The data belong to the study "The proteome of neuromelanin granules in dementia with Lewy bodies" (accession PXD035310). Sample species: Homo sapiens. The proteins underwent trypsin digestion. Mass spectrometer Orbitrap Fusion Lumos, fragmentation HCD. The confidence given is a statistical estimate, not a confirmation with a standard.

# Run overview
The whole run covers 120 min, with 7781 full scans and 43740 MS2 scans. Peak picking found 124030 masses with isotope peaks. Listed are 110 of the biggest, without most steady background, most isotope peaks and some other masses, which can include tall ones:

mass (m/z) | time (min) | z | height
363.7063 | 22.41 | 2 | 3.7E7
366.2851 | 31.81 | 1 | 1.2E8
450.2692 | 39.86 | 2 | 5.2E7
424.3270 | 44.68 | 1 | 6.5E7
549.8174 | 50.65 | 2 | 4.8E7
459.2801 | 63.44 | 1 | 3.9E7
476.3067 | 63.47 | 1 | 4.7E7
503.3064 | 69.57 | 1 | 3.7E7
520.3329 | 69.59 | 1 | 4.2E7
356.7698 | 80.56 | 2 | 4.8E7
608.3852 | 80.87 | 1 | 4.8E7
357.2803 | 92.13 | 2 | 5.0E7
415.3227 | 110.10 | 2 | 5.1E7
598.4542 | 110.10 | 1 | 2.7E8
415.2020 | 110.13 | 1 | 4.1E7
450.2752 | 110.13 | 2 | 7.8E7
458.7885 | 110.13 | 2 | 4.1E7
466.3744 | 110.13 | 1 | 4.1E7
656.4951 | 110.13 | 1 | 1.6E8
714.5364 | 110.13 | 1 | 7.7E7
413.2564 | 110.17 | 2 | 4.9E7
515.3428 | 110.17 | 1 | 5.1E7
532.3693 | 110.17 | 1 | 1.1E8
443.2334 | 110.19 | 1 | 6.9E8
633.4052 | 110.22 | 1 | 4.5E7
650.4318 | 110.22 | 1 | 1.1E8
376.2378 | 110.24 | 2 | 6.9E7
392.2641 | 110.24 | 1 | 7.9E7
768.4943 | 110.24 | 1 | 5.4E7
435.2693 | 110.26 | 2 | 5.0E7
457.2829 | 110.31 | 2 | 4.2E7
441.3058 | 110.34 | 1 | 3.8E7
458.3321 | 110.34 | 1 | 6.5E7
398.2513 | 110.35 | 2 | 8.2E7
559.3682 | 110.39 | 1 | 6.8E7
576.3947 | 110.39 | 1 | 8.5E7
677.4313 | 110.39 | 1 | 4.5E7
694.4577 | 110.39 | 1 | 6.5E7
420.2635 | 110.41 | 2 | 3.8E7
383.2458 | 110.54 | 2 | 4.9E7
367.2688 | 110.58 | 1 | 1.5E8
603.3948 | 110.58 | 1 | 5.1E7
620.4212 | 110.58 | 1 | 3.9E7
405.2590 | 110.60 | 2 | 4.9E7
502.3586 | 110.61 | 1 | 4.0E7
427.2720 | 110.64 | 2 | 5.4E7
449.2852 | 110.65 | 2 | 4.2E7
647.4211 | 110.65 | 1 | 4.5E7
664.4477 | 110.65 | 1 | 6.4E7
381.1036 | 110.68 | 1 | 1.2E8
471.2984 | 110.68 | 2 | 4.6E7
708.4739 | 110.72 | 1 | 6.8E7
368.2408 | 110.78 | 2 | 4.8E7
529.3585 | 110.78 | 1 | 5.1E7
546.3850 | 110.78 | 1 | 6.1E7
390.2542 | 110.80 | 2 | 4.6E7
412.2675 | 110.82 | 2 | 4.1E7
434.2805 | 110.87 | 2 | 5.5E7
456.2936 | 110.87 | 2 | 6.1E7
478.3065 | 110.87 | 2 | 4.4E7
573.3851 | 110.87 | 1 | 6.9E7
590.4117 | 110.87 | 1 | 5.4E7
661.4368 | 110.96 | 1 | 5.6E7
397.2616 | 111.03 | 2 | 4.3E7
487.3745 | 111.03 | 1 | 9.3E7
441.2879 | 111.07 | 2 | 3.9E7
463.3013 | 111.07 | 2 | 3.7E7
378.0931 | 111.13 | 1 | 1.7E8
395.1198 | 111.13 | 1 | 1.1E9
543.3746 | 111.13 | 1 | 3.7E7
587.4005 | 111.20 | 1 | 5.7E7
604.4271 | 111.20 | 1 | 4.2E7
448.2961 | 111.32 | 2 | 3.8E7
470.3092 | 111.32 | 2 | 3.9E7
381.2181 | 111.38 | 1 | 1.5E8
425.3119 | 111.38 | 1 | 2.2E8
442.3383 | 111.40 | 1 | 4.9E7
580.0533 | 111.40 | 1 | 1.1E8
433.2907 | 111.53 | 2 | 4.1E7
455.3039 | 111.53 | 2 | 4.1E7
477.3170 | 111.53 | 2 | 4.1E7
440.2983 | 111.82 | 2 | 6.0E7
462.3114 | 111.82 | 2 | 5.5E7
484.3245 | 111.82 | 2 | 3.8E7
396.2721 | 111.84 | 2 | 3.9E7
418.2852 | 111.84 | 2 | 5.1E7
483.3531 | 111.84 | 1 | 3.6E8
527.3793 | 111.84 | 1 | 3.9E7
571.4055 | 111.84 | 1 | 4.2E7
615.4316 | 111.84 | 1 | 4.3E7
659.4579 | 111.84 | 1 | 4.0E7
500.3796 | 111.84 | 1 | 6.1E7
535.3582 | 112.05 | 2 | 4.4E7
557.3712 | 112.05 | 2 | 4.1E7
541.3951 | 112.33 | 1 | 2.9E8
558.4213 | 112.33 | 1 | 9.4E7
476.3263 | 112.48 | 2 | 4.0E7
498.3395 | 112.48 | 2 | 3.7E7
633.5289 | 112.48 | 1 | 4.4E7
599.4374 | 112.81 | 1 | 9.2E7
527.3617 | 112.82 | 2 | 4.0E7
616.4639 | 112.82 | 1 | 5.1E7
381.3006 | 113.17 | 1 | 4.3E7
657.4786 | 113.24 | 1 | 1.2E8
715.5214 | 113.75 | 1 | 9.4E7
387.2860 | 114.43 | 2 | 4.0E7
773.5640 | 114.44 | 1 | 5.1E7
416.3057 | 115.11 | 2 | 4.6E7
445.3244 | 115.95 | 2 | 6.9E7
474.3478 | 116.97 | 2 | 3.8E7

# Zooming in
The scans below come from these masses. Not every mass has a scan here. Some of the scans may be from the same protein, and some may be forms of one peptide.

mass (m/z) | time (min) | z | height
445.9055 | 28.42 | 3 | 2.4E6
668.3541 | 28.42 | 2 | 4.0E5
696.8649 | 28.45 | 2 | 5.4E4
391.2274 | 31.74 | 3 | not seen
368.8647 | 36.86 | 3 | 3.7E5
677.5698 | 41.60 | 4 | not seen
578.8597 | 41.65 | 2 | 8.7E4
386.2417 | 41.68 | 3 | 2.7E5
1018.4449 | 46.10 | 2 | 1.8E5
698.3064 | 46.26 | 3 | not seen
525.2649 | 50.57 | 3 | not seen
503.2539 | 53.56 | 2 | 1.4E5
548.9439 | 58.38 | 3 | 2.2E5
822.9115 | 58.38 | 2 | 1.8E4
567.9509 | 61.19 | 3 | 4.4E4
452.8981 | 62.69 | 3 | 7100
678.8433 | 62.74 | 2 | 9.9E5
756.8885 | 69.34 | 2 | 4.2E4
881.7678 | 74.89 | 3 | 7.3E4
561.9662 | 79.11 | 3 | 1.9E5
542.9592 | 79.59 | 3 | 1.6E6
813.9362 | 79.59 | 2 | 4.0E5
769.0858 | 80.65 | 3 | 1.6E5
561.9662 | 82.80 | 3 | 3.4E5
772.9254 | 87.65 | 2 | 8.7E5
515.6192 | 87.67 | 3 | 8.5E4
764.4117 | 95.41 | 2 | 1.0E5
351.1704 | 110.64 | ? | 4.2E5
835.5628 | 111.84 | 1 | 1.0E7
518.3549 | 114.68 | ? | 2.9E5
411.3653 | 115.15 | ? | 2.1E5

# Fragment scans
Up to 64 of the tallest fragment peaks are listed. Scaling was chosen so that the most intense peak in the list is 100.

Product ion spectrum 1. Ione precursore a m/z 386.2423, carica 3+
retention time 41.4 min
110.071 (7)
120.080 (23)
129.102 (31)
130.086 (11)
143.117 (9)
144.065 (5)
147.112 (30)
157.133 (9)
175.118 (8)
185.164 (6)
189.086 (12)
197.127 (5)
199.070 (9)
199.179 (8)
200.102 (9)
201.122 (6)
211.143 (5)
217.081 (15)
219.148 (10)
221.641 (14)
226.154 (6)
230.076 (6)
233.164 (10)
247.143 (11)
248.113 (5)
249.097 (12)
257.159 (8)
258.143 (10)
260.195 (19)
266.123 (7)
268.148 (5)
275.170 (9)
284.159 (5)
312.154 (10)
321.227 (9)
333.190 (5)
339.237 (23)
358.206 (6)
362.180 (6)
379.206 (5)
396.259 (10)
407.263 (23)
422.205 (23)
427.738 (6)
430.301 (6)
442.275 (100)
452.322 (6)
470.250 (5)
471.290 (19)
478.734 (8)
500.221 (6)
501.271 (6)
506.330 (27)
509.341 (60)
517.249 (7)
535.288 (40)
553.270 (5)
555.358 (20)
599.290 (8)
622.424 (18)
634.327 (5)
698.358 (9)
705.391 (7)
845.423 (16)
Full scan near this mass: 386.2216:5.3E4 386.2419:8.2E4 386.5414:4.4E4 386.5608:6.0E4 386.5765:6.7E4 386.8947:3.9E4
Rank 1: KPIIGILM[+15.9949]QK
How sure: confident
Protein: Gamma-glutamyl hydrolase (GGH, Q92820)
Peak annotations: 147.112 y1, 275.170 y2, 422.205 y3, 535.288 y4, 268.148 y4^2+, 705.391 y6, 226.154 b2, 339.237 b3, 452.322 b4, 509.341 b5, 622.424 b6, 129.102 y1-H2O, 130.086 y1-NH3, 257.159 y2-H2O, 258.143 y2-NH3, 358.206 y3-CH4SO, 471.290 y4-CH4SO, 321.227 b3-H2O

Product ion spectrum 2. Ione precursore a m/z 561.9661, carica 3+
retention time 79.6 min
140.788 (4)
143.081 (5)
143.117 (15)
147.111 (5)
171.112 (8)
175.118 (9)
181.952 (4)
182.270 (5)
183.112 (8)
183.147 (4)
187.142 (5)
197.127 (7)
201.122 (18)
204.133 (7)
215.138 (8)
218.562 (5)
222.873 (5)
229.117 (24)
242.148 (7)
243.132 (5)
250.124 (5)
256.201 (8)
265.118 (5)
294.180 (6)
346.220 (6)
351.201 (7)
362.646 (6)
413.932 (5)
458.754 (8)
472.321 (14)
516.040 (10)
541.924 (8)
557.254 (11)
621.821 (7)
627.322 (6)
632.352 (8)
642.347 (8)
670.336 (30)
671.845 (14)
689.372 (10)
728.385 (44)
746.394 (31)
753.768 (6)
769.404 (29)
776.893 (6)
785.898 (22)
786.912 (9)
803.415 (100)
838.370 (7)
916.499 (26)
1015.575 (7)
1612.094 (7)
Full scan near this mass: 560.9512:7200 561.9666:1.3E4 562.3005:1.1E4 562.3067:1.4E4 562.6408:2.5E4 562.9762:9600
Rank 1: LDLTEKD[+57.0215]YEILFK
How sure: doubtful
Other possibilities: LDLTEK[+57.0215]DYEILFK [doubtful]; LDLTEKDYE[+57.0215]ILFK [doubtful]; LDLTE[+57.0215]KDYEILFK [doubtful]
Protein: Gamma-glutamyl hydrolase (GGH, Q92820), if the peptide is right
Peak annotations under the best match: 147.111 y1, 294.180 y2, 204.133 y3^2+, 671.845 y10^2+, 728.385 y11^2+, 785.898 y12^2+, 229.117 b2, 776.893 y12-H2O^2+, 201.122 a2

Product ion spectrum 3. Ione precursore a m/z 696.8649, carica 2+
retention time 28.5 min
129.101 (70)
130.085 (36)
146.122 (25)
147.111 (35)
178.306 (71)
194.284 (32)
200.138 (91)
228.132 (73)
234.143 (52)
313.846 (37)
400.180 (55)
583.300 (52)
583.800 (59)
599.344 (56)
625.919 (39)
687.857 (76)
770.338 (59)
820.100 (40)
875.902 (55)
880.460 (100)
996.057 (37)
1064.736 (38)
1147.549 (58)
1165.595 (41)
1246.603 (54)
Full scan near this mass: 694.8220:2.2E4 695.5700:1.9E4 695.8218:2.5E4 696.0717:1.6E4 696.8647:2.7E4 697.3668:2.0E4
Rank 1: NLDGISH[+57.0215]APNAVK
How sure: leaning
Protein: Gamma-glutamyl hydrolase (GGH, Q92820), if the peptide is right
Peak annotations: 147.111 y1, 599.344 y6, 880.460 y8, 1165.595 y11, 583.300 y11^2+, 228.132 b2, 400.180 b4, 1147.549 b11, 1246.603 b12, 129.101 y1-H2O, 130.085 y1-NH3, 200.138 a2, 687.857 precursor-H2O^2+, 583.800 y11^2+ M+1

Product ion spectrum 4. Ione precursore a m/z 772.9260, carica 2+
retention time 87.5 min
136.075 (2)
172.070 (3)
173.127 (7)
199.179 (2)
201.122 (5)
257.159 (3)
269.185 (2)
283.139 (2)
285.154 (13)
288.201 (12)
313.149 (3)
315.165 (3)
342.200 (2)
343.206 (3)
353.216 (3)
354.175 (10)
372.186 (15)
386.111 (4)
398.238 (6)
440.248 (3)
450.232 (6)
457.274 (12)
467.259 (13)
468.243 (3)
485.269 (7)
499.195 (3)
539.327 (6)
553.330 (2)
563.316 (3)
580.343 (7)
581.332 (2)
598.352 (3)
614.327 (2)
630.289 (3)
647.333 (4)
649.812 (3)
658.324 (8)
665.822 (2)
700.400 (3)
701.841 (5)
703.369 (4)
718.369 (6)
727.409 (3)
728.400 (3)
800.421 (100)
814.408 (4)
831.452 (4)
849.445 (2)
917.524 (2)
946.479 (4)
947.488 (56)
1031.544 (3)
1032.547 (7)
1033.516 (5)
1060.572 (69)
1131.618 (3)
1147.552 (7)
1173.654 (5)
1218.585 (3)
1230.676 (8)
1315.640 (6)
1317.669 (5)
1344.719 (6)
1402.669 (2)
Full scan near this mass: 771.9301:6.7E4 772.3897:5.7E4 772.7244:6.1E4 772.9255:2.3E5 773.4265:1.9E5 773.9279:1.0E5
Rank 1: SINGILFPGGSVDLR
How sure: confident
Protein: Gamma-glutamyl hydrolase (GGH, Q92820)
Peak annotations: 288.201 y2, 703.369 y7, 800.421 y8, 947.488 y9, 1060.572 y10, 1173.654 y11, 1230.676 y12, 1344.719 y13, 201.122 b2, 315.165 b3, 372.186 b4, 485.269 b5, 598.352 b6, 354.175 b4-H2O, 467.259 b5-H2O, 468.243 b5-NH3, 580.343 b6-H2O, 727.409 b7-H2O, 728.400 b7-NH3, 173.127 a2, 457.274 a5, 172.070 int NG, 285.154 int ING, 398.238 int INGI
Likely interfering peptide: LLDAVDTYIPVPAR [z=2] - 342.200 b3, 343.206 y3, 539.327 y5, 1031.544 y9

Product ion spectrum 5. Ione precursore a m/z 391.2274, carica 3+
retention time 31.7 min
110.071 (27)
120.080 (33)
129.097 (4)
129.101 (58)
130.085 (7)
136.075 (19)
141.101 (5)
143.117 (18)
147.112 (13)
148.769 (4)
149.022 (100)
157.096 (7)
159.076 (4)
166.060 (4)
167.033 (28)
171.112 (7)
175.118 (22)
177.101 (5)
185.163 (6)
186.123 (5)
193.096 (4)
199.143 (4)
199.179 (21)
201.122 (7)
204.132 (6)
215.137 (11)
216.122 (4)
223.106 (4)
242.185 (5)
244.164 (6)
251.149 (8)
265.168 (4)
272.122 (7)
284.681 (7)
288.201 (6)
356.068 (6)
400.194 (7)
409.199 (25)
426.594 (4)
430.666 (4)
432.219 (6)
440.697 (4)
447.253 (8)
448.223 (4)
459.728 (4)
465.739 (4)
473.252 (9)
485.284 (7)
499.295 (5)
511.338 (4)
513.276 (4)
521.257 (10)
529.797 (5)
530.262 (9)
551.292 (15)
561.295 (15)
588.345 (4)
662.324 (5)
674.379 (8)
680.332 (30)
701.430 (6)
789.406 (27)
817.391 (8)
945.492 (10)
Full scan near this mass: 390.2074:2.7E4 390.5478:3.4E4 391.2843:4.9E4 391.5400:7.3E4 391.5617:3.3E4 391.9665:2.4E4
Rank 1: IIGVDINK[+57.0215]DK
How sure: tentative
Other possibilities: IIGVDINKD[+57.0215]K [doubtful]
Protein: Alcohol dehydrogenase class-3 (ADH5, P11766), if the peptide is right
Peak annotations under the best match: 147.112 y1, 447.253 y3, 561.295 y4, 674.379 y5, 789.406 y6, 945.492 y8, 473.252 y8^2+, 529.797 y9^2+, 129.101 y1-H2O, 130.085 y1-NH3, 199.179 a2

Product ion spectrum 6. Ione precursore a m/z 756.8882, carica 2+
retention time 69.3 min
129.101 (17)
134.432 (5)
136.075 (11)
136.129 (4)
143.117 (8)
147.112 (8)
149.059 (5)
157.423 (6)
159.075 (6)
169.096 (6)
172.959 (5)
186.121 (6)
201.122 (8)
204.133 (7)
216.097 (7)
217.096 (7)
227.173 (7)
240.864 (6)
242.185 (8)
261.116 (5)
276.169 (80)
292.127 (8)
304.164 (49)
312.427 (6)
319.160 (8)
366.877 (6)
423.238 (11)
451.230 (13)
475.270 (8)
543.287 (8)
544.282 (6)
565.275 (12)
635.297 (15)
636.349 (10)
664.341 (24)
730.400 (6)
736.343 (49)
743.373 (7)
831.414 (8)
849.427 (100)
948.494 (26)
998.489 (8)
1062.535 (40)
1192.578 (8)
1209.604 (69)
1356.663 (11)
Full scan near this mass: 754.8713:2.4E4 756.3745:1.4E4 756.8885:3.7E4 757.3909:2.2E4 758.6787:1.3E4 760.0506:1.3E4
Rank 1: K[+27.9949]FFNVLTTNTDGK
How sure: fairly confident
Protein: Gamma-glutamyl hydrolase (GGH, Q92820)
Peak annotations: 147.112 y1, 204.133 y2, 319.160 y3, 635.297 y6, 736.343 y7, 849.427 y8, 948.494 y9, 1062.535 y10, 1209.604 y11, 1356.663 y12, 304.164 b2, 451.230 b3, 565.275 b4, 664.341 b5, 186.121 y2-H2O, 831.414 y8-H2O, 1192.578 y11-NH3, 129.101 a1, 276.169 a2, 423.238 a3, 636.349 a5, 216.097 int TN

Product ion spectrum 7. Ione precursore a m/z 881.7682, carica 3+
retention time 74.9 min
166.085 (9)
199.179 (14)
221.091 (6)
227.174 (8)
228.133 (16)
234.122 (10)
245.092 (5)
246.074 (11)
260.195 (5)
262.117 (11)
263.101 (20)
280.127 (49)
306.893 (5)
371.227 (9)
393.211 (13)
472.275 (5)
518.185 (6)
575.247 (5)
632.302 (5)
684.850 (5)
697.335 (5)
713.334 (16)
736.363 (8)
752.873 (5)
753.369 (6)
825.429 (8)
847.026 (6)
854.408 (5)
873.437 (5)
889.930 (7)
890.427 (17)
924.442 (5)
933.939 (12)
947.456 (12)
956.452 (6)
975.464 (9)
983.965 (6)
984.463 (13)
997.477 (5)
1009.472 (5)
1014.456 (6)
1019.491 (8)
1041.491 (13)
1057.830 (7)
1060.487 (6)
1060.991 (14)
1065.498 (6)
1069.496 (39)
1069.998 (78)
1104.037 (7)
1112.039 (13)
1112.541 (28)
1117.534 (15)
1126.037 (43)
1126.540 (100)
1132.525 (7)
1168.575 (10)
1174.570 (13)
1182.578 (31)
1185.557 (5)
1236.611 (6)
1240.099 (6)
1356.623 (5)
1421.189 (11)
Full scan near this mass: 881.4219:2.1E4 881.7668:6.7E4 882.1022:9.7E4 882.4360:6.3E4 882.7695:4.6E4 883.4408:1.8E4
Rank 1: KIEPELDGSAQVTSHDASTNGLINF
How sure: fairly confident
Protein: Glucose-6-phosphate isomerase (GPI, P06744)
Peak annotations: 166.085 y1, 280.127 y2, 393.211 y3, 371.227 b3, 825.429 b7, 1168.575 b11, 684.850 b13^2+, 854.408 b16^2+, 889.930 b17^2+, 983.965 b19^2+, 1069.496 b21^2+, 1126.037 b22^2+, 1182.578 b23^2+, 262.117 y2-H2O, 263.101 y2-NH3, 924.442 b18-H2O^2+, 1060.487 b21-H2O^2+, 1060.991 b21-NH3^2+, 1117.534 b22-NH3^2+, 1069.998 b21^2+ M+1, 1126.540 b22^2+ M+1

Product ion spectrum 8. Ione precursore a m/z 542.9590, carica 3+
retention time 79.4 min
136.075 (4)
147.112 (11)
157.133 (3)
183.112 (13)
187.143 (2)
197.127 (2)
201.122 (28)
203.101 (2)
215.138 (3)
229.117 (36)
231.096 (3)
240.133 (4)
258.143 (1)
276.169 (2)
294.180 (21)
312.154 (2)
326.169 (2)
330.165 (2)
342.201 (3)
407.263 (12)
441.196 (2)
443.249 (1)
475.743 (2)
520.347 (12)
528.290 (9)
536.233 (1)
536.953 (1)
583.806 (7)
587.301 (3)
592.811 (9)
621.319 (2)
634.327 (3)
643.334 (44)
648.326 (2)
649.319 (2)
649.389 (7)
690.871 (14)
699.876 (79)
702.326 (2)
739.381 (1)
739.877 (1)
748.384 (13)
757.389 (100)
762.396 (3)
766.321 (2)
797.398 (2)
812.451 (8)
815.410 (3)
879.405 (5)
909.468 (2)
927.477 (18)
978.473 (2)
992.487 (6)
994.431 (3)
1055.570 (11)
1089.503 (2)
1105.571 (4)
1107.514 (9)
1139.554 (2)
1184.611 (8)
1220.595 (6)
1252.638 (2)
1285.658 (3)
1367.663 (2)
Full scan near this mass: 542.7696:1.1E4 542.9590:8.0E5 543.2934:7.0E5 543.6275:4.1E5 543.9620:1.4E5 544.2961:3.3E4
Rank 1: LDLTEKDYEILFK
How sure: confident
Protein: Gamma-glutamyl hydrolase (GGH, Q92820)
Peak annotations: 147.112 y1, 294.180 y2, 407.263 y3, 520.347 y4, 649.389 y5, 812.451 y6, 927.477 y7, 1055.570 y8, 528.290 y8^2+, 1184.611 y9, 592.811 y9^2+, 1285.658 y10, 643.334 y10^2+, 699.876 y11^2+, 757.389 y12^2+, 229.117 b2, 342.201 b3, 443.249 b4, 815.410 b7, 978.473 b8, 1107.514 b9, 1220.595 b10, 276.169 y2-H2O, 909.468 y7-H2O, 583.806 y9-H2O^2+, 634.327 y10-H2O^2+, 690.871 y11-H2O^2+, 748.384 y12-H2O^2+, 797.398 b7-H2O, 1089.503 b9-H2O, 201.122 a2, 536.953 precursor-H2O^3+, 187.143 int LT-CO, 197.127 int LT-H2O, 203.101 int TE-CO, 215.138 int LT, 231.096 int TE, 240.133 int EK-H2O, 258.143 int EK, 312.154 int DLT-H2O, 330.165 int DLT, 536.233 int EKDY, 136.075 Imm-Y

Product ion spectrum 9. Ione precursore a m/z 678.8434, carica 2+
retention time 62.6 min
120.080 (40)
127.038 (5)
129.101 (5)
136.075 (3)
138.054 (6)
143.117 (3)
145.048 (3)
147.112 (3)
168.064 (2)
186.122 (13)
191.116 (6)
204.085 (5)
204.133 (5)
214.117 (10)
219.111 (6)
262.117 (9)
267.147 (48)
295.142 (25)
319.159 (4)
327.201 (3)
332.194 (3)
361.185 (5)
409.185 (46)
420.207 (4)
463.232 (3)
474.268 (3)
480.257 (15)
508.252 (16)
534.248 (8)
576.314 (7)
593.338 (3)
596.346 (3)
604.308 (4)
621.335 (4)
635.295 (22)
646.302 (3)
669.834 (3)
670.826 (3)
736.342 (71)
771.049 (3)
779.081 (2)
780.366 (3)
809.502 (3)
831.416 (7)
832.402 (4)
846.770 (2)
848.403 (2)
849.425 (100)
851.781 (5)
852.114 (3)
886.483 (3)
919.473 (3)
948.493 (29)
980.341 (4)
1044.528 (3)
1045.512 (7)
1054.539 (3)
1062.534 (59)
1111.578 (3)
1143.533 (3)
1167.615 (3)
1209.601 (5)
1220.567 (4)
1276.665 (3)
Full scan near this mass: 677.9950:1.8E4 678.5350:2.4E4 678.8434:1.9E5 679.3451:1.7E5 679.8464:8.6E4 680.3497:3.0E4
Relative to scan 6, this peptide measures about 156.09 Da lighter. The peaks in common include that scan's y2, y3, y6, y7, y8, y9, y10 and y11. Shifted by that mass: that scan's b3 to 295.142 (b2 here), b4 to 409.185 (b3 here), b5 to 508.252 (b4 here).
Rank 1: FFNVLTTNTDGK
How sure: confident
Protein: Gamma-glutamyl hydrolase (GGH, Q92820)
Peak annotations: 147.112 y1, 204.133 y2, 319.159 y3, 420.207 y4, 534.248 y5, 635.295 y6, 736.342 y7, 849.425 y8, 948.493 y9, 1062.534 y10, 1209.601 y11, 295.142 b2, 409.185 b3, 508.252 b4, 621.335 b5, 129.101 y1-H2O, 186.122 y2-H2O, 831.416 y8-H2O, 832.402 y8-NH3, 1044.528 y10-H2O, 1045.512 y10-NH3, 604.308 b5-NH3, 267.147 a2, 480.257 a4, 593.338 a5, 669.834 precursor-H2O^2+, 214.117 int NV, 262.117 int FN, 327.201 int NVL, 361.185 int FNV, 474.268 int FNVL, 120.080 Imm-F

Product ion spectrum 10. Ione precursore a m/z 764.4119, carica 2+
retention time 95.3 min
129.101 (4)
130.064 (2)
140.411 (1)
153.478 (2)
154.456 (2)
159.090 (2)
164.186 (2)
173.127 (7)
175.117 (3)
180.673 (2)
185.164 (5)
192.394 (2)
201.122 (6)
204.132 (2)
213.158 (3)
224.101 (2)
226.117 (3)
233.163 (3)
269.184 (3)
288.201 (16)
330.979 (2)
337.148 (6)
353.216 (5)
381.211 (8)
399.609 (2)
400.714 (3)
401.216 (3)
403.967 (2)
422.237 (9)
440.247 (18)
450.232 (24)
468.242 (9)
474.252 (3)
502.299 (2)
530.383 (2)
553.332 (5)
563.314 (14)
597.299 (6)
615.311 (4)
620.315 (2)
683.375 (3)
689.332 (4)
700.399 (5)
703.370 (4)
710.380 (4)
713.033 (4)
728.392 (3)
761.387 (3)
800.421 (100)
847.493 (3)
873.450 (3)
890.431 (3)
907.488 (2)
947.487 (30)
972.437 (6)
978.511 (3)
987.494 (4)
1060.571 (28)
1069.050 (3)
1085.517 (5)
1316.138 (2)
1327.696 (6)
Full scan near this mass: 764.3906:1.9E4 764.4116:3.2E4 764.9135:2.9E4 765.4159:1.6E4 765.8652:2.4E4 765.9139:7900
Relative to scan 4, this peptide measures about 17.03 Da lighter. Recurring here: scan 4's b2, y2, y7, y8, y9 and y10. Shifted by that mass: scan 4's b5 to 468.242, y13 to 1327.696.
Rank 1: SIN[-17.0265]GILFPGGSVDLR
How sure: leaning
Protein: Gamma-glutamyl hydrolase (GGH, Q92820), if the peptide is right
Peak annotations: 175.117 y1, 288.201 y2, 502.299 y4, 703.370 y7, 800.421 y8, 400.714 y8^2+, 947.487 y9, 474.252 y9^2+, 1060.571 y10, 1327.696 y13, 201.122 b2, 468.242 b5, 728.392 b7, 337.148 b4-H2O, 450.232 b5-H2O, 563.314 b6-H2O, 710.380 b7-H2O, 173.127 a2, 440.247 a5, 700.399 a7, 381.211 int IN[-17.0265]GI

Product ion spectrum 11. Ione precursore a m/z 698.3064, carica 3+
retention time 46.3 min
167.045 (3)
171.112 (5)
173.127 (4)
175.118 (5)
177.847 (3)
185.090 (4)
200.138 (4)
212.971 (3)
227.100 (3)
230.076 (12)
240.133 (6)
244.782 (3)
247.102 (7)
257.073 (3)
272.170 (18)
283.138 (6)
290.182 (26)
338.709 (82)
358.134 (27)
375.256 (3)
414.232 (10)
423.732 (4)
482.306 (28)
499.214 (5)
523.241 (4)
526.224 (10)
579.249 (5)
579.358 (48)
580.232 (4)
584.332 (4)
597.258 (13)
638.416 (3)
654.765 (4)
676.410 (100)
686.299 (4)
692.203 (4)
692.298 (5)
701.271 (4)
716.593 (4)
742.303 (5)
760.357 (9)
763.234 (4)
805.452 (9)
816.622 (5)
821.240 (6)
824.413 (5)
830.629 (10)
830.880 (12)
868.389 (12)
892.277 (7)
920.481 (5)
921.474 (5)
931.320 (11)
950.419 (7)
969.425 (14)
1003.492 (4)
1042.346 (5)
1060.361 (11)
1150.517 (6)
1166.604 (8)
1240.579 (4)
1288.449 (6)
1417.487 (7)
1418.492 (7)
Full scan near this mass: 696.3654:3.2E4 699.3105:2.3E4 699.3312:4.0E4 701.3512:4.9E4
Rank 1: [+57.0215]-GDQPAASGDSDDDEPPPLPR
How sure: leaning
Other possibilities: GD[+57.0215]QPAASGDSDDDEPPPLPR [doubtful]
Protein: Membrane-associated progesterone receptor component 1 (PGRMC1, O00264), if the peptide is right
Peak annotations under the best match: 175.118 y1, 272.170 y2, 482.306 y4, 579.358 y5, 290.182 y5^2+, 676.410 y6, 338.709 y6^2+, 805.452 y7, 920.481 y8, 868.389 y17^2+, 230.076 b2, 358.134 b3, 526.224 b5, 597.258 b6, 1288.449 b13, 1417.487 b14, 579.249 b6-H2O, 580.232 b6-NH3, 692.298 precursor-H2O^3+, 227.100 int EP, 240.133 int PAA, 499.214 int PAASGD, 1418.492 b14 M+1

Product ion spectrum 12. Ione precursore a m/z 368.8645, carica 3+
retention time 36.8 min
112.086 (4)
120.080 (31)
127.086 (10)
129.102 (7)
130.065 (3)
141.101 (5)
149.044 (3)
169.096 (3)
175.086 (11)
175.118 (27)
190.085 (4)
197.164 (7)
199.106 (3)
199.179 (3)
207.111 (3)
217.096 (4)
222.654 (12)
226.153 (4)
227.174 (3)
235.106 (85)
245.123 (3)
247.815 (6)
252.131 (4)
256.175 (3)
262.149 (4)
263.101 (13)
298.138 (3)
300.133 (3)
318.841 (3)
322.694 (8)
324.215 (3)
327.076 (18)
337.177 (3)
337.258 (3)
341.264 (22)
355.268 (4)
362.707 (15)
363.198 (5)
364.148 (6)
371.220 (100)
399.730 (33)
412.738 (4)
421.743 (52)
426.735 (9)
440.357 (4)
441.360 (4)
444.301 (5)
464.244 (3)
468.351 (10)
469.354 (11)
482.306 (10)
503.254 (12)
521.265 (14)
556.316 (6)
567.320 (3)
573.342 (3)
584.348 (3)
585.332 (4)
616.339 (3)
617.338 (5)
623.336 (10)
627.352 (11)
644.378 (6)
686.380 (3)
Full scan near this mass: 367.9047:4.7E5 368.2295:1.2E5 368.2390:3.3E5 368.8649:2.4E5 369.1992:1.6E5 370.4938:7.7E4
Rank 1: DFTPAELRR
How sure: confident
Protein: Membrane-associated progesterone receptor component 1 (PGRMC1, O00264)
Peak annotations: 175.118 y1, 444.301 y3, 222.654 y3^2+, 573.342 y4, 644.378 y5, 322.694 y5^2+, 371.220 y6^2+, 247.815 y6^3+, 421.743 y7^2+, 263.101 b2, 364.148 b3, 556.316 y4-NH3, 627.352 y5-NH3, 362.707 y6-NH3^2+, 412.738 y7-H2O^2+, 235.106 a2, 141.101 int PA-CO, 169.096 int PA, 199.106 int TP, 298.138 int PAE, 567.320 int PAELR, 112.086 Imm-R-NH3, 120.080 Imm-F

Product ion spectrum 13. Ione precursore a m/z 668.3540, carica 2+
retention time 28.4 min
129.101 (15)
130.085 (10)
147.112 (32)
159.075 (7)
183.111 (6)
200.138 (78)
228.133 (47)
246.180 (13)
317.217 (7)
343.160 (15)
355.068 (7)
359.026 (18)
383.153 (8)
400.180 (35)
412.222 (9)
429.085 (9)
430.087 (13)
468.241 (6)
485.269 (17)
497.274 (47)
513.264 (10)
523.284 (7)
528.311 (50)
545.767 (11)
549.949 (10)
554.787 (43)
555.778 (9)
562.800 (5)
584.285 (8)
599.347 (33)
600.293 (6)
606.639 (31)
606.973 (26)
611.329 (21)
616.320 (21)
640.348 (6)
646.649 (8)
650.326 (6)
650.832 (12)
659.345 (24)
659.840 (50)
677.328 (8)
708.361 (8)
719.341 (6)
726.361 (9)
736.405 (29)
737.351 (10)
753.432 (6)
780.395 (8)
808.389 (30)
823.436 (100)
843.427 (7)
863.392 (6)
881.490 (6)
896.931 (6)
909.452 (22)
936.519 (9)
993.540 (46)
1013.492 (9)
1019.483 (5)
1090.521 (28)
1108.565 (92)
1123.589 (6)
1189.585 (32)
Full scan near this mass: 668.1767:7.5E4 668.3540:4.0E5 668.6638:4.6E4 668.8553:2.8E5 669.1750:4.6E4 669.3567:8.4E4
Rank 1: NLDGISHAPNAVK
How sure: confident
Protein: Gamma-glutamyl hydrolase (GGH, Q92820)
Peak annotations: 147.112 y1, 246.180 y2, 317.217 y3, 528.311 y5, 599.347 y6, 736.405 y7, 823.436 y8, 412.222 y8^2+, 936.519 y9, 993.540 y10, 497.274 y10^2+, 1108.565 y11, 554.787 y11^2+, 611.329 y12^2+, 228.133 b2, 343.160 b3, 400.180 b4, 513.264 b5, 600.293 b6, 737.351 b7, 808.389 b8, 1019.483 b10, 1090.521 b11, 545.767 b11^2+, 1189.585 b12, 129.101 y1-H2O, 130.085 y1-NH3, 383.153 b4-NH3, 719.341 b7-H2O, 200.138 a2, 485.269 a5, 780.395 a8, 659.345 precursor-H2O^2+, 659.840 precursor-NH3^2+

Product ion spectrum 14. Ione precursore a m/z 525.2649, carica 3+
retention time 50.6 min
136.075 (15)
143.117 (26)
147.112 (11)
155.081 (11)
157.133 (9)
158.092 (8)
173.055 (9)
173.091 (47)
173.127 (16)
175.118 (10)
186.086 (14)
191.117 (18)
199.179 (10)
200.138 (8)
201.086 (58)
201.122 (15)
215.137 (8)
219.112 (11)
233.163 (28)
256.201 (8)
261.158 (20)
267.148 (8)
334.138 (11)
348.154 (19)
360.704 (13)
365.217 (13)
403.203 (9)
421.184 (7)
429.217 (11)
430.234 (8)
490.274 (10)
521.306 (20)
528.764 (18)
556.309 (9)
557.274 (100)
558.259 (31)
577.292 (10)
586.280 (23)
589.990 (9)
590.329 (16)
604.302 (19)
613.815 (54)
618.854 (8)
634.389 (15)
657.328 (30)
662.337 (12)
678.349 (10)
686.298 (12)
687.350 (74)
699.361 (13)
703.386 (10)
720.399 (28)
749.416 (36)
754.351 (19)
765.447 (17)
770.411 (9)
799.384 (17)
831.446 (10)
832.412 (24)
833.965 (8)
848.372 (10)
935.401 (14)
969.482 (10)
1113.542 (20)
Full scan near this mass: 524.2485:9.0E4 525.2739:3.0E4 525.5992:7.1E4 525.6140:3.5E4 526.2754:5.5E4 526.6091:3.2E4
Rank 1: AEFLGSGLLQHNC[+57.0215]K
How sure: confident
Protein: Long-chain-fatty-acid--CoA ligase 6 (ACSL6, Q9UKU0)
Peak annotations: 147.112 y1, 421.184 y3, 686.298 y5, 799.384 y6, 969.482 y8, 528.764 y9^2+, 1113.542 y10, 557.274 y10^2+, 613.815 y11^2+, 687.350 y12^2+, 201.086 b2, 348.154 b3, 678.349 y12-H2O^2+, 173.091 a2

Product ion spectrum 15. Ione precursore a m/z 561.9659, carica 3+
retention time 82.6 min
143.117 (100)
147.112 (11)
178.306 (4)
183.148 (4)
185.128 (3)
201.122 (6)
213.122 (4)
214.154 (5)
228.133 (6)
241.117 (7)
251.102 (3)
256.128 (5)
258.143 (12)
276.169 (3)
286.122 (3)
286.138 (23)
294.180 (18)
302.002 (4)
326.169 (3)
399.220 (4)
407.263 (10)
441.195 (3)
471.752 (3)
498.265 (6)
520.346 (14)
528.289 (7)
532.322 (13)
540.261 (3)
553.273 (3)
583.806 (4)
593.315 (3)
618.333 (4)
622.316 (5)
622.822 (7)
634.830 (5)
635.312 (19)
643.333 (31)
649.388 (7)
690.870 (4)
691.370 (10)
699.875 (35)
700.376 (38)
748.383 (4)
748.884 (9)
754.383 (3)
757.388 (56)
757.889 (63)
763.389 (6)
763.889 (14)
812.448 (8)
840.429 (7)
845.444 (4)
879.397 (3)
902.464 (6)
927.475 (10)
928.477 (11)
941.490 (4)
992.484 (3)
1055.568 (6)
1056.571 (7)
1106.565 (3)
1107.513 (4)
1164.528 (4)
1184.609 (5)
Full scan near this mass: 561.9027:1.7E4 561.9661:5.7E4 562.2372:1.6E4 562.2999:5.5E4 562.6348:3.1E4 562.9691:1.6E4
Relative to scan 8, the neutral mass is about 57.02 Da heavier. Recurring here: that scan's y6, y7, y8, y8^2+, y9, y10^2+, y11^2+ and y12^2+. Shifted by that mass: scan 8's b2 to 286.138, b3 to 399.220, b9 to 1164.528.
Rank 1: [+57.0215]-LDLTEKDYEILFK
How sure: leaning
Protein: Gamma-glutamyl hydrolase (GGH, Q92820), if the peptide is right
Peak annotations: 147.112 y1, 294.180 y2, 407.263 y3, 520.346 y4, 649.388 y5, 812.448 y6, 927.475 y7, 1055.568 y8, 528.289 y8^2+, 1184.609 y9, 643.333 y10^2+, 699.875 y11^2+, 757.388 y12^2+, 286.138 b2, 399.220 b3, 1164.528 b9, 276.169 y2-H2O, 583.806 y9-H2O^2+, 690.870 y11-H2O^2+, 748.383 y12-H2O^2+, 143.117 a1, 258.143 a2, 700.376 y11^2+ M+1, 757.889 y12^2+ M+1, 928.477 y7 M+1, 1056.571 y8 M+1

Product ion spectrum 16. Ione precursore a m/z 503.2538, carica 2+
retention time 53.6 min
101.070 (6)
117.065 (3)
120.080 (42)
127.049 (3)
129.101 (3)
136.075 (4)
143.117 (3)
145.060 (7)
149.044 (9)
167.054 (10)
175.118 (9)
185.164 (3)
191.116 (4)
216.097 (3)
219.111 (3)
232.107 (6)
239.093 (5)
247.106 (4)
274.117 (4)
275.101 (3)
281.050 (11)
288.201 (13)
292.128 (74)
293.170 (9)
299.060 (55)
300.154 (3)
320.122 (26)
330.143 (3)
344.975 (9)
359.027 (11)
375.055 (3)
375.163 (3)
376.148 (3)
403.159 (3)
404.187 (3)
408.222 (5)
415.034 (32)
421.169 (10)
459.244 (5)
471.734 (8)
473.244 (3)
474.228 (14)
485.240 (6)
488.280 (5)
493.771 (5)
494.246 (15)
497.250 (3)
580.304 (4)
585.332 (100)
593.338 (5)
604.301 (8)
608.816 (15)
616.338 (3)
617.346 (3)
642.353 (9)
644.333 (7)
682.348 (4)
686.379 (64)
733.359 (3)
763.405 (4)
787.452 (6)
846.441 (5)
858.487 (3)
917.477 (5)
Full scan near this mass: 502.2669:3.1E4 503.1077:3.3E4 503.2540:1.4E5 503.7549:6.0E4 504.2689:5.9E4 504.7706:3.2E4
Rank 1: [+57.0215]-DFTPAELR
How sure: tentative
Other possibilities: D[+57.0215]FTPAELR [doubtful]
Protein: Membrane-associated progesterone receptor component 1 (PGRMC1, O00264), if the peptide is right
Peak annotations under the best match: 175.118 y1, 288.201 y2, 488.280 y4, 585.332 y5, 293.170 y5^2+, 686.379 y6, 320.122 b2, 421.169 b3, 408.222 y7-H2O^2+, 403.159 b3-H2O, 145.060 a1, 292.128 a2, 494.246 precursor-H2O^2+, 120.080 Imm-F

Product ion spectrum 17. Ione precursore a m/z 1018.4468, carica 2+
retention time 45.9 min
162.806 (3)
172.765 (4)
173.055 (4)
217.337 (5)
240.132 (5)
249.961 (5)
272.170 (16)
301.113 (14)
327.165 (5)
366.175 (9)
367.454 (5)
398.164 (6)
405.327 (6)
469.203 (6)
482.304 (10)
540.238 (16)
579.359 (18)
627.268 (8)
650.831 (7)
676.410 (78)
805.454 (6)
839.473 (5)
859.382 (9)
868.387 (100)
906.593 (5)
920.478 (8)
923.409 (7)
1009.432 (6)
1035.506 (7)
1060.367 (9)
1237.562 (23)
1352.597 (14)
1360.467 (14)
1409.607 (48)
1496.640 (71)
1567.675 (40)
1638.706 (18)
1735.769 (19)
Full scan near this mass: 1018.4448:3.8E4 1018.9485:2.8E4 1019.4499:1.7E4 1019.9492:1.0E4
Rank 1: GDQPAASGDSDDDEPPPLPR
How sure: confident
Protein: Membrane-associated progesterone receptor component 1 (PGRMC1, O00264)
Peak annotations: 272.170 y2, 482.304 y4, 579.359 y5, 676.410 y6, 805.454 y7, 920.478 y8, 1035.506 y9, 1237.562 y11, 1352.597 y12, 1409.607 y13, 1496.640 y14, 1567.675 y15, 1638.706 y16, 1735.769 y17, 868.387 y17^2+, 173.055 b2, 301.113 b3, 398.164 b4, 469.203 b5, 540.238 b6, 627.268 b7, 1360.467 b14, 859.382 y17-H2O^2+, 923.409 y18-H2O^2+, 1009.432 precursor-H2O^2+, 240.132 int PAA, 327.165 int PAAS

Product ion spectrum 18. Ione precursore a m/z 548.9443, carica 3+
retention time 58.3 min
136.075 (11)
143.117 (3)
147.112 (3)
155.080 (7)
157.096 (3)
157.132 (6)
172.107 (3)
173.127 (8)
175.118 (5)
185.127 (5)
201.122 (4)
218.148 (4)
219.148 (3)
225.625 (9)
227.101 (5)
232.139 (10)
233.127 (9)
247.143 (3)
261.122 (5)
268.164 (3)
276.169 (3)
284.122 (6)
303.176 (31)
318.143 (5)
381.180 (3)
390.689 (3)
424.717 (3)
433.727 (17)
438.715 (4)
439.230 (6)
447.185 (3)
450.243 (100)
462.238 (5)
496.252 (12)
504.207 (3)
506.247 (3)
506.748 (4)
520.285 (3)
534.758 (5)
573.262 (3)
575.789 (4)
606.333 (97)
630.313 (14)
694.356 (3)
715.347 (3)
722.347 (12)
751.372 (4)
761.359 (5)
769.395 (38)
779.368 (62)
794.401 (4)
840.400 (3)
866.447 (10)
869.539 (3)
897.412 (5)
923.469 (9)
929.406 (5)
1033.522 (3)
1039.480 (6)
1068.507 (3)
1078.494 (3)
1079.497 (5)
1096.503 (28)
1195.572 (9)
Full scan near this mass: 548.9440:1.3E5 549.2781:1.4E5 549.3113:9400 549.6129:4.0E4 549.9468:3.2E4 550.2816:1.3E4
Rank 1: KFYGPEGPYGVFAGR
How sure: confident
Protein: Membrane-associated progesterone receptor component 1 (PGRMC1, O00264)
Peak annotations: 175.118 y1, 232.139 y2, 303.176 y3, 450.243 y4, 225.625 y4^2+, 606.333 y6, 769.395 y7, 866.447 y8, 433.727 y8^2+, 923.469 y9, 462.238 y9^2+, 276.169 b2, 439.230 b3, 496.252 b4, 722.347 b6, 779.368 b7, 438.715 b8^2+, 1039.480 b9, 1096.503 b10, 1195.572 b11, 761.359 b7-H2O, 381.180 b7-H2O^2+, 1078.494 b10-H2O, 694.356 a6, 751.372 a7, 1068.507 a10, 155.080 int GP, 157.096 int GV, 219.148 int VF-CO, 227.101 int PE, 233.127 int PY-CO, 247.143 int VF, 261.122 int PY, 284.122 int GPE, 318.143 int YGP, 447.185 int YGPE, 136.075 Imm-Y

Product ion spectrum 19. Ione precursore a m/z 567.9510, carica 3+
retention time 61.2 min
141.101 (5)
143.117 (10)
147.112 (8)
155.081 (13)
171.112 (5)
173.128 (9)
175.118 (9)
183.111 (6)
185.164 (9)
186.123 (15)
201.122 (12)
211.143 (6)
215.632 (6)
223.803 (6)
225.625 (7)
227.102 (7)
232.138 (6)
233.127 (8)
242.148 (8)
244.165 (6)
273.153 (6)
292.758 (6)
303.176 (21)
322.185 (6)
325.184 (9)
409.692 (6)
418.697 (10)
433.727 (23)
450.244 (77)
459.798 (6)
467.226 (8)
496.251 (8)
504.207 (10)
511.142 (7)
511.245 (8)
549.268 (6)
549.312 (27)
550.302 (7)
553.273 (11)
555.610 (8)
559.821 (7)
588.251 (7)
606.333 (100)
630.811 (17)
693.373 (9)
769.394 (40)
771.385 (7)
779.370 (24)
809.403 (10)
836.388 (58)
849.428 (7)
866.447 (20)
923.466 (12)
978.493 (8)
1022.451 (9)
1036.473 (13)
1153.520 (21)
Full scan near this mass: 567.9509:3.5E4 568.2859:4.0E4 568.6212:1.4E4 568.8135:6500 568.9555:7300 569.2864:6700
Relative to scan 18, the neutral mass is about 57.02 Da heavier. Shared peaks include scan 18's y3, y4, y4^2+, y6, y7, y8, y8^2+ and y9. Moved by the same mass, divided by the ion's charge: that scan's b3 to 496.251, b4 to 553.273, b6 to 779.370, b7 to 836.388, b8^2+ to 467.226.
Rank 1: [+57.0215]-KFYGPEGPYGVFAGR
How sure: leaning
Other possibilities: K[+57.0215]FYGPEGPYGVFAGR [doubtful]
Protein: Membrane-associated progesterone receptor component 1 (PGRMC1, O00264)
Peak annotations under the best match: 175.118 y1, 232.138 y2, 303.176 y3, 450.244 y4, 225.625 y4^2+, 549.312 y5, 606.333 y6, 769.394 y7, 866.447 y8, 433.727 y8^2+, 923.466 y9, 186.123 b1, 496.251 b3, 553.273 b4, 779.370 b6, 836.388 b7, 418.697 b7^2+, 467.226 b8^2+, 1153.520 b10, 849.428 y8-NH3, 409.692 b7-H2O^2+, 155.081 int GP, 227.102 int PE

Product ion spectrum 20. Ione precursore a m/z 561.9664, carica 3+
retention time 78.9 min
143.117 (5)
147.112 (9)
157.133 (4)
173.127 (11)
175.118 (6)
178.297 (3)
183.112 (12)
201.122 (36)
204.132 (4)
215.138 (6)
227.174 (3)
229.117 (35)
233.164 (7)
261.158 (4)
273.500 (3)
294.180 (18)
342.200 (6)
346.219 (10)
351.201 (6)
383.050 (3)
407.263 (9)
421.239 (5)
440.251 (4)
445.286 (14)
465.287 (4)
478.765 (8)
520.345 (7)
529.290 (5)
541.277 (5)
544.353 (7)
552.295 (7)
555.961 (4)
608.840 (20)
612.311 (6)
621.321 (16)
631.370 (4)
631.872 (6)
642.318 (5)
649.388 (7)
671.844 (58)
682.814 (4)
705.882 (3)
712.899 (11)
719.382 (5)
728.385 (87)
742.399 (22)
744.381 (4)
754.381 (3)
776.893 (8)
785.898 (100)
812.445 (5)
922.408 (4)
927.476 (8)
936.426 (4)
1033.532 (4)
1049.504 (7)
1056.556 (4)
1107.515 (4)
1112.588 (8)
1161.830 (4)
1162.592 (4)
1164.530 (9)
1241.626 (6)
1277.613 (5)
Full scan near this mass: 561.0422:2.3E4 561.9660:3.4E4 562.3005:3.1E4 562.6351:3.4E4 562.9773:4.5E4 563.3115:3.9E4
Compared with scan 8, this peptide measures about 57.02 Da heavier. Recurring here: that scan's b3, y1, y2, y3, y4, y5, y6 and y7. Shifted by that mass, divided by the ion's charge: scan 8's b9 to 1164.530, b10 to 1277.613, y8 to 1112.588, y9 to 1241.626, y9^2+ to 621.321.
Rank 1: LDLTEK[+57.0215]DYEILFK
How sure: leaning
Other possibilities: LDLTE[+57.0215]KDYEILFK [doubtful]
Protein: Gamma-glutamyl hydrolase (GGH, Q92820)
Peak annotations under the best match: 147.112 y1, 294.180 y2, 407.263 y3, 204.132 y3^2+, 520.345 y4, 649.388 y5, 812.445 y6, 927.476 y7, 1112.588 y8, 1241.626 y9, 621.321 y9^2+, 671.844 y10^2+, 728.385 y11^2+, 785.898 y12^2+, 229.117 b2, 342.200 b3, 1164.530 b9, 1277.613 b10, 612.311 y9-H2O^2+, 719.382 y11-H2O^2+, 776.893 y12-H2O^2+, 201.122 a2, 555.961 precursor-H2O^3+, 215.138 int LT, 227.174 int IL, 233.164 int LF-CO, 261.158 int LF

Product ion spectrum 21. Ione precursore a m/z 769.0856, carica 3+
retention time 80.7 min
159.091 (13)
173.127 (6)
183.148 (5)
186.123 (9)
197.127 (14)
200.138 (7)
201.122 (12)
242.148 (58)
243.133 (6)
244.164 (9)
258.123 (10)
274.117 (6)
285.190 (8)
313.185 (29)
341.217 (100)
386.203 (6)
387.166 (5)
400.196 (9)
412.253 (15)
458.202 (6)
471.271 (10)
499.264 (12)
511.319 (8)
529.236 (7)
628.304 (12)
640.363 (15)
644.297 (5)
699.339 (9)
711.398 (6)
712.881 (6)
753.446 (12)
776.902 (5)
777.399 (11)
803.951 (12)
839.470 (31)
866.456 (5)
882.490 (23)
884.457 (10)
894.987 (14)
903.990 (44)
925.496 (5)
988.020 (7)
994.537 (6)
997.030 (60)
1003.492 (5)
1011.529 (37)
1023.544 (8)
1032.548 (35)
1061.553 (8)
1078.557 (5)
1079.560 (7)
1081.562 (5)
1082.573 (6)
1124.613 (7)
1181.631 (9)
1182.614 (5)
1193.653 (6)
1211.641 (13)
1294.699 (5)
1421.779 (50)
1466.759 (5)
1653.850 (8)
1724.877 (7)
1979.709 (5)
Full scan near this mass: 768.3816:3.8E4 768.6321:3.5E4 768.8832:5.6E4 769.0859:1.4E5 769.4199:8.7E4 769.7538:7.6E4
Rank 1: AAVAWEAGKPLSIEEIEVAPPK
How sure: confident
Protein: Alcohol dehydrogenase class-3 (ADH5, P11766)
Peak annotations: 244.164 y2, 341.217 y3, 412.253 y4, 511.319 y5, 640.363 y6, 753.446 y7, 882.490 y8, 1011.529 y9, 1124.613 y10, 1211.641 y11, 1421.779 y13, 711.398 y13^2+, 803.951 y15^2+, 839.470 y16^2+, 903.990 y17^2+, 997.030 y18^2+, 1032.548 y19^2+, 242.148 b3, 313.185 b4, 499.264 b5, 628.304 b6, 699.339 b7, 884.457 b9, 1181.631 b12, 1294.699 b13, 776.902 b15^2+, 894.987 y17-H2O^2+, 988.020 y18-H2O^2+, 1023.544 y19-H2O^2+, 285.190 a4, 471.271 a5, 173.127 int LS-CO, 186.123 int GK, 201.122 int LS, 243.133 int IE, 258.123 int AW, 386.203 int EAGK, 387.166 int AWE, 458.202 int AWEA, 159.091 Imm-W

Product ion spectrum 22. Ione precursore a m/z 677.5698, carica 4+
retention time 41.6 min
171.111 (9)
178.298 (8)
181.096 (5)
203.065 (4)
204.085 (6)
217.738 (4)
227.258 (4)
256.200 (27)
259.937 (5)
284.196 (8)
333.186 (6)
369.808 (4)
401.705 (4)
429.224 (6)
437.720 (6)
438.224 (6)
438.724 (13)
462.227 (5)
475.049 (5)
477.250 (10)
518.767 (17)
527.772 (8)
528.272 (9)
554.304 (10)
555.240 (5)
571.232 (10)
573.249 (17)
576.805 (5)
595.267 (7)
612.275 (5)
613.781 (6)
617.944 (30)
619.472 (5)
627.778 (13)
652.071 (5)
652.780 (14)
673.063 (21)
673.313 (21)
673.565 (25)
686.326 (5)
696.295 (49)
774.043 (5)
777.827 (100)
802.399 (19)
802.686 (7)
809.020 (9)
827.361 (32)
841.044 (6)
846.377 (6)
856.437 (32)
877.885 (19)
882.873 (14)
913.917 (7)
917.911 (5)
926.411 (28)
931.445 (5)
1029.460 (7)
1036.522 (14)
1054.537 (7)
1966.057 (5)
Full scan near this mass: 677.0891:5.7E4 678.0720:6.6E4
Rank 1: [+57.0215]-LLKEGEEPTVYSDEEEPKDESAR
How sure: fairly confident
Protein: Membrane-associated progesterone receptor component 1 (PGRMC1, O00264)
Peak annotations: 333.186 y3, 462.227 y4, 802.399 y7, 401.705 y7^2+, 931.445 y8, 595.267 y10^2+, 652.780 y11^2+, 696.295 y12^2+, 777.827 y13^2+, 827.361 y14^2+, 877.885 y15^2+, 926.411 y16^2+, 617.944 y16^3+, 846.377 y22^3+, 171.111 b1, 284.196 b2, 856.437 b7, 477.250 b8^2+, 1054.537 b9, 527.772 b9^2+, 1036.522 b9-H2O, 518.767 b9-H2O^2+, 256.200 a2, 673.063 precursor-H2O^4+, 673.313 precursor-NH3^4+, 203.065 int SD, 528.272 b9^2+ M+1, 673.565 precursor-NH3^4+ M+1

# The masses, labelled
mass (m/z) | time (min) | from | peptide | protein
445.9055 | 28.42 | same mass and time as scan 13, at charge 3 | NLDGISHAPNAVK | GGH
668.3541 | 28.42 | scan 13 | NLDGISHAPNAVK | GGH
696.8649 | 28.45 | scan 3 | NLDGISH[+57.0215]APNAVK (uncertain) | GGH, if the peptide is right
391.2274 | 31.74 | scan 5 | IIGVDINK[+57.0215]DK (only a guess) | ADH5, if the peptide is right
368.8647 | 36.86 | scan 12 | DFTPAELRR | PGRMC1
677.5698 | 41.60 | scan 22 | [+57.0215]-LLKEGEEPTVYSDEEEPKDESAR | PGRMC1
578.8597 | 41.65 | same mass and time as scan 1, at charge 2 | KPIIGILM[+15.9949]QK | GGH
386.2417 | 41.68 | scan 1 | KPIIGILM[+15.9949]QK | GGH
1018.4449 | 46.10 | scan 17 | GDQPAASGDSDDDEPPPLPR | PGRMC1
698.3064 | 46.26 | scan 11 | [+57.0215]-GDQPAASGDSDDDEPPPLPR (uncertain) | PGRMC1, if the peptide is right
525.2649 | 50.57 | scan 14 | AEFLGSGLLQHNC[+57.0215]K | ACSL6
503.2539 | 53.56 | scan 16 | [+57.0215]-DFTPAELR (only a guess) | PGRMC1, if the peptide is right
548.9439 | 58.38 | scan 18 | KFYGPEGPYGVFAGR | PGRMC1
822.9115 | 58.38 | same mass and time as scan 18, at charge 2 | KFYGPEGPYGVFAGR | PGRMC1
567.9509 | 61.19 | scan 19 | [+57.0215]-KFYGPEGPYGVFAGR (site uncertain) | PGRMC1
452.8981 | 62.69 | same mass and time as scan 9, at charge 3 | FFNVLTTNTDGK | GGH
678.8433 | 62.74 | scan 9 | FFNVLTTNTDGK | GGH
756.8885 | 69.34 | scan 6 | K[+27.9949]FFNVLTTNTDGK | GGH
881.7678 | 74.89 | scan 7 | KIEPELDGSAQVTSHDASTNGLINF | GPI
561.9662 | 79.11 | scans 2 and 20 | LDLTEK[+57.0215]DYEILFK (site uncertain) | GGH
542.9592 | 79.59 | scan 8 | LDLTEKDYEILFK | GGH
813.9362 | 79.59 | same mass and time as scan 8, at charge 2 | LDLTEKDYEILFK | GGH
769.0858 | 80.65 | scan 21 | AAVAWEAGKPLSIEEIEVAPPK | ADH5
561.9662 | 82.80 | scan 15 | [+57.0215]-LDLTEKDYEILFK (uncertain) | GGH, if the peptide is right
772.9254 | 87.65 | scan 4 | SINGILFPGGSVDLR | GGH
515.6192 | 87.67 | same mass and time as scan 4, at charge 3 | SINGILFPGGSVDLR | GGH
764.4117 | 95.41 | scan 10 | SIN[-17.0265]GILFPGGSVDLR (uncertain) | GGH, if the peptide is right
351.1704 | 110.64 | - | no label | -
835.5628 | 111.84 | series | probably a PEG-type polymer or detergent, in a series 44.026 Da apart in neutral mass | -
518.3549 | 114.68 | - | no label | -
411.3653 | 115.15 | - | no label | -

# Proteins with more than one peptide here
- Scans 1, 4, 6, 8, 9, 13 and 20: 6 peptides of Gamma-glutamyl hydrolase (GGH, Q92820). These scans cover residues 33-42, 76-103, 212-224 and 254-266 of its 318 residues. Scans 2, 3, 10 and 15 may belong here too.
- Scans 12, 17, 18, 19 and 22: 4 peptides of Membrane-associated progesterone receptor component 1 (PGRMC1, O00264). These scans cover residues 48-67, 72-80, 105-119 and 170-192 of its 195 residues. Scans 11 and 16 may belong here too.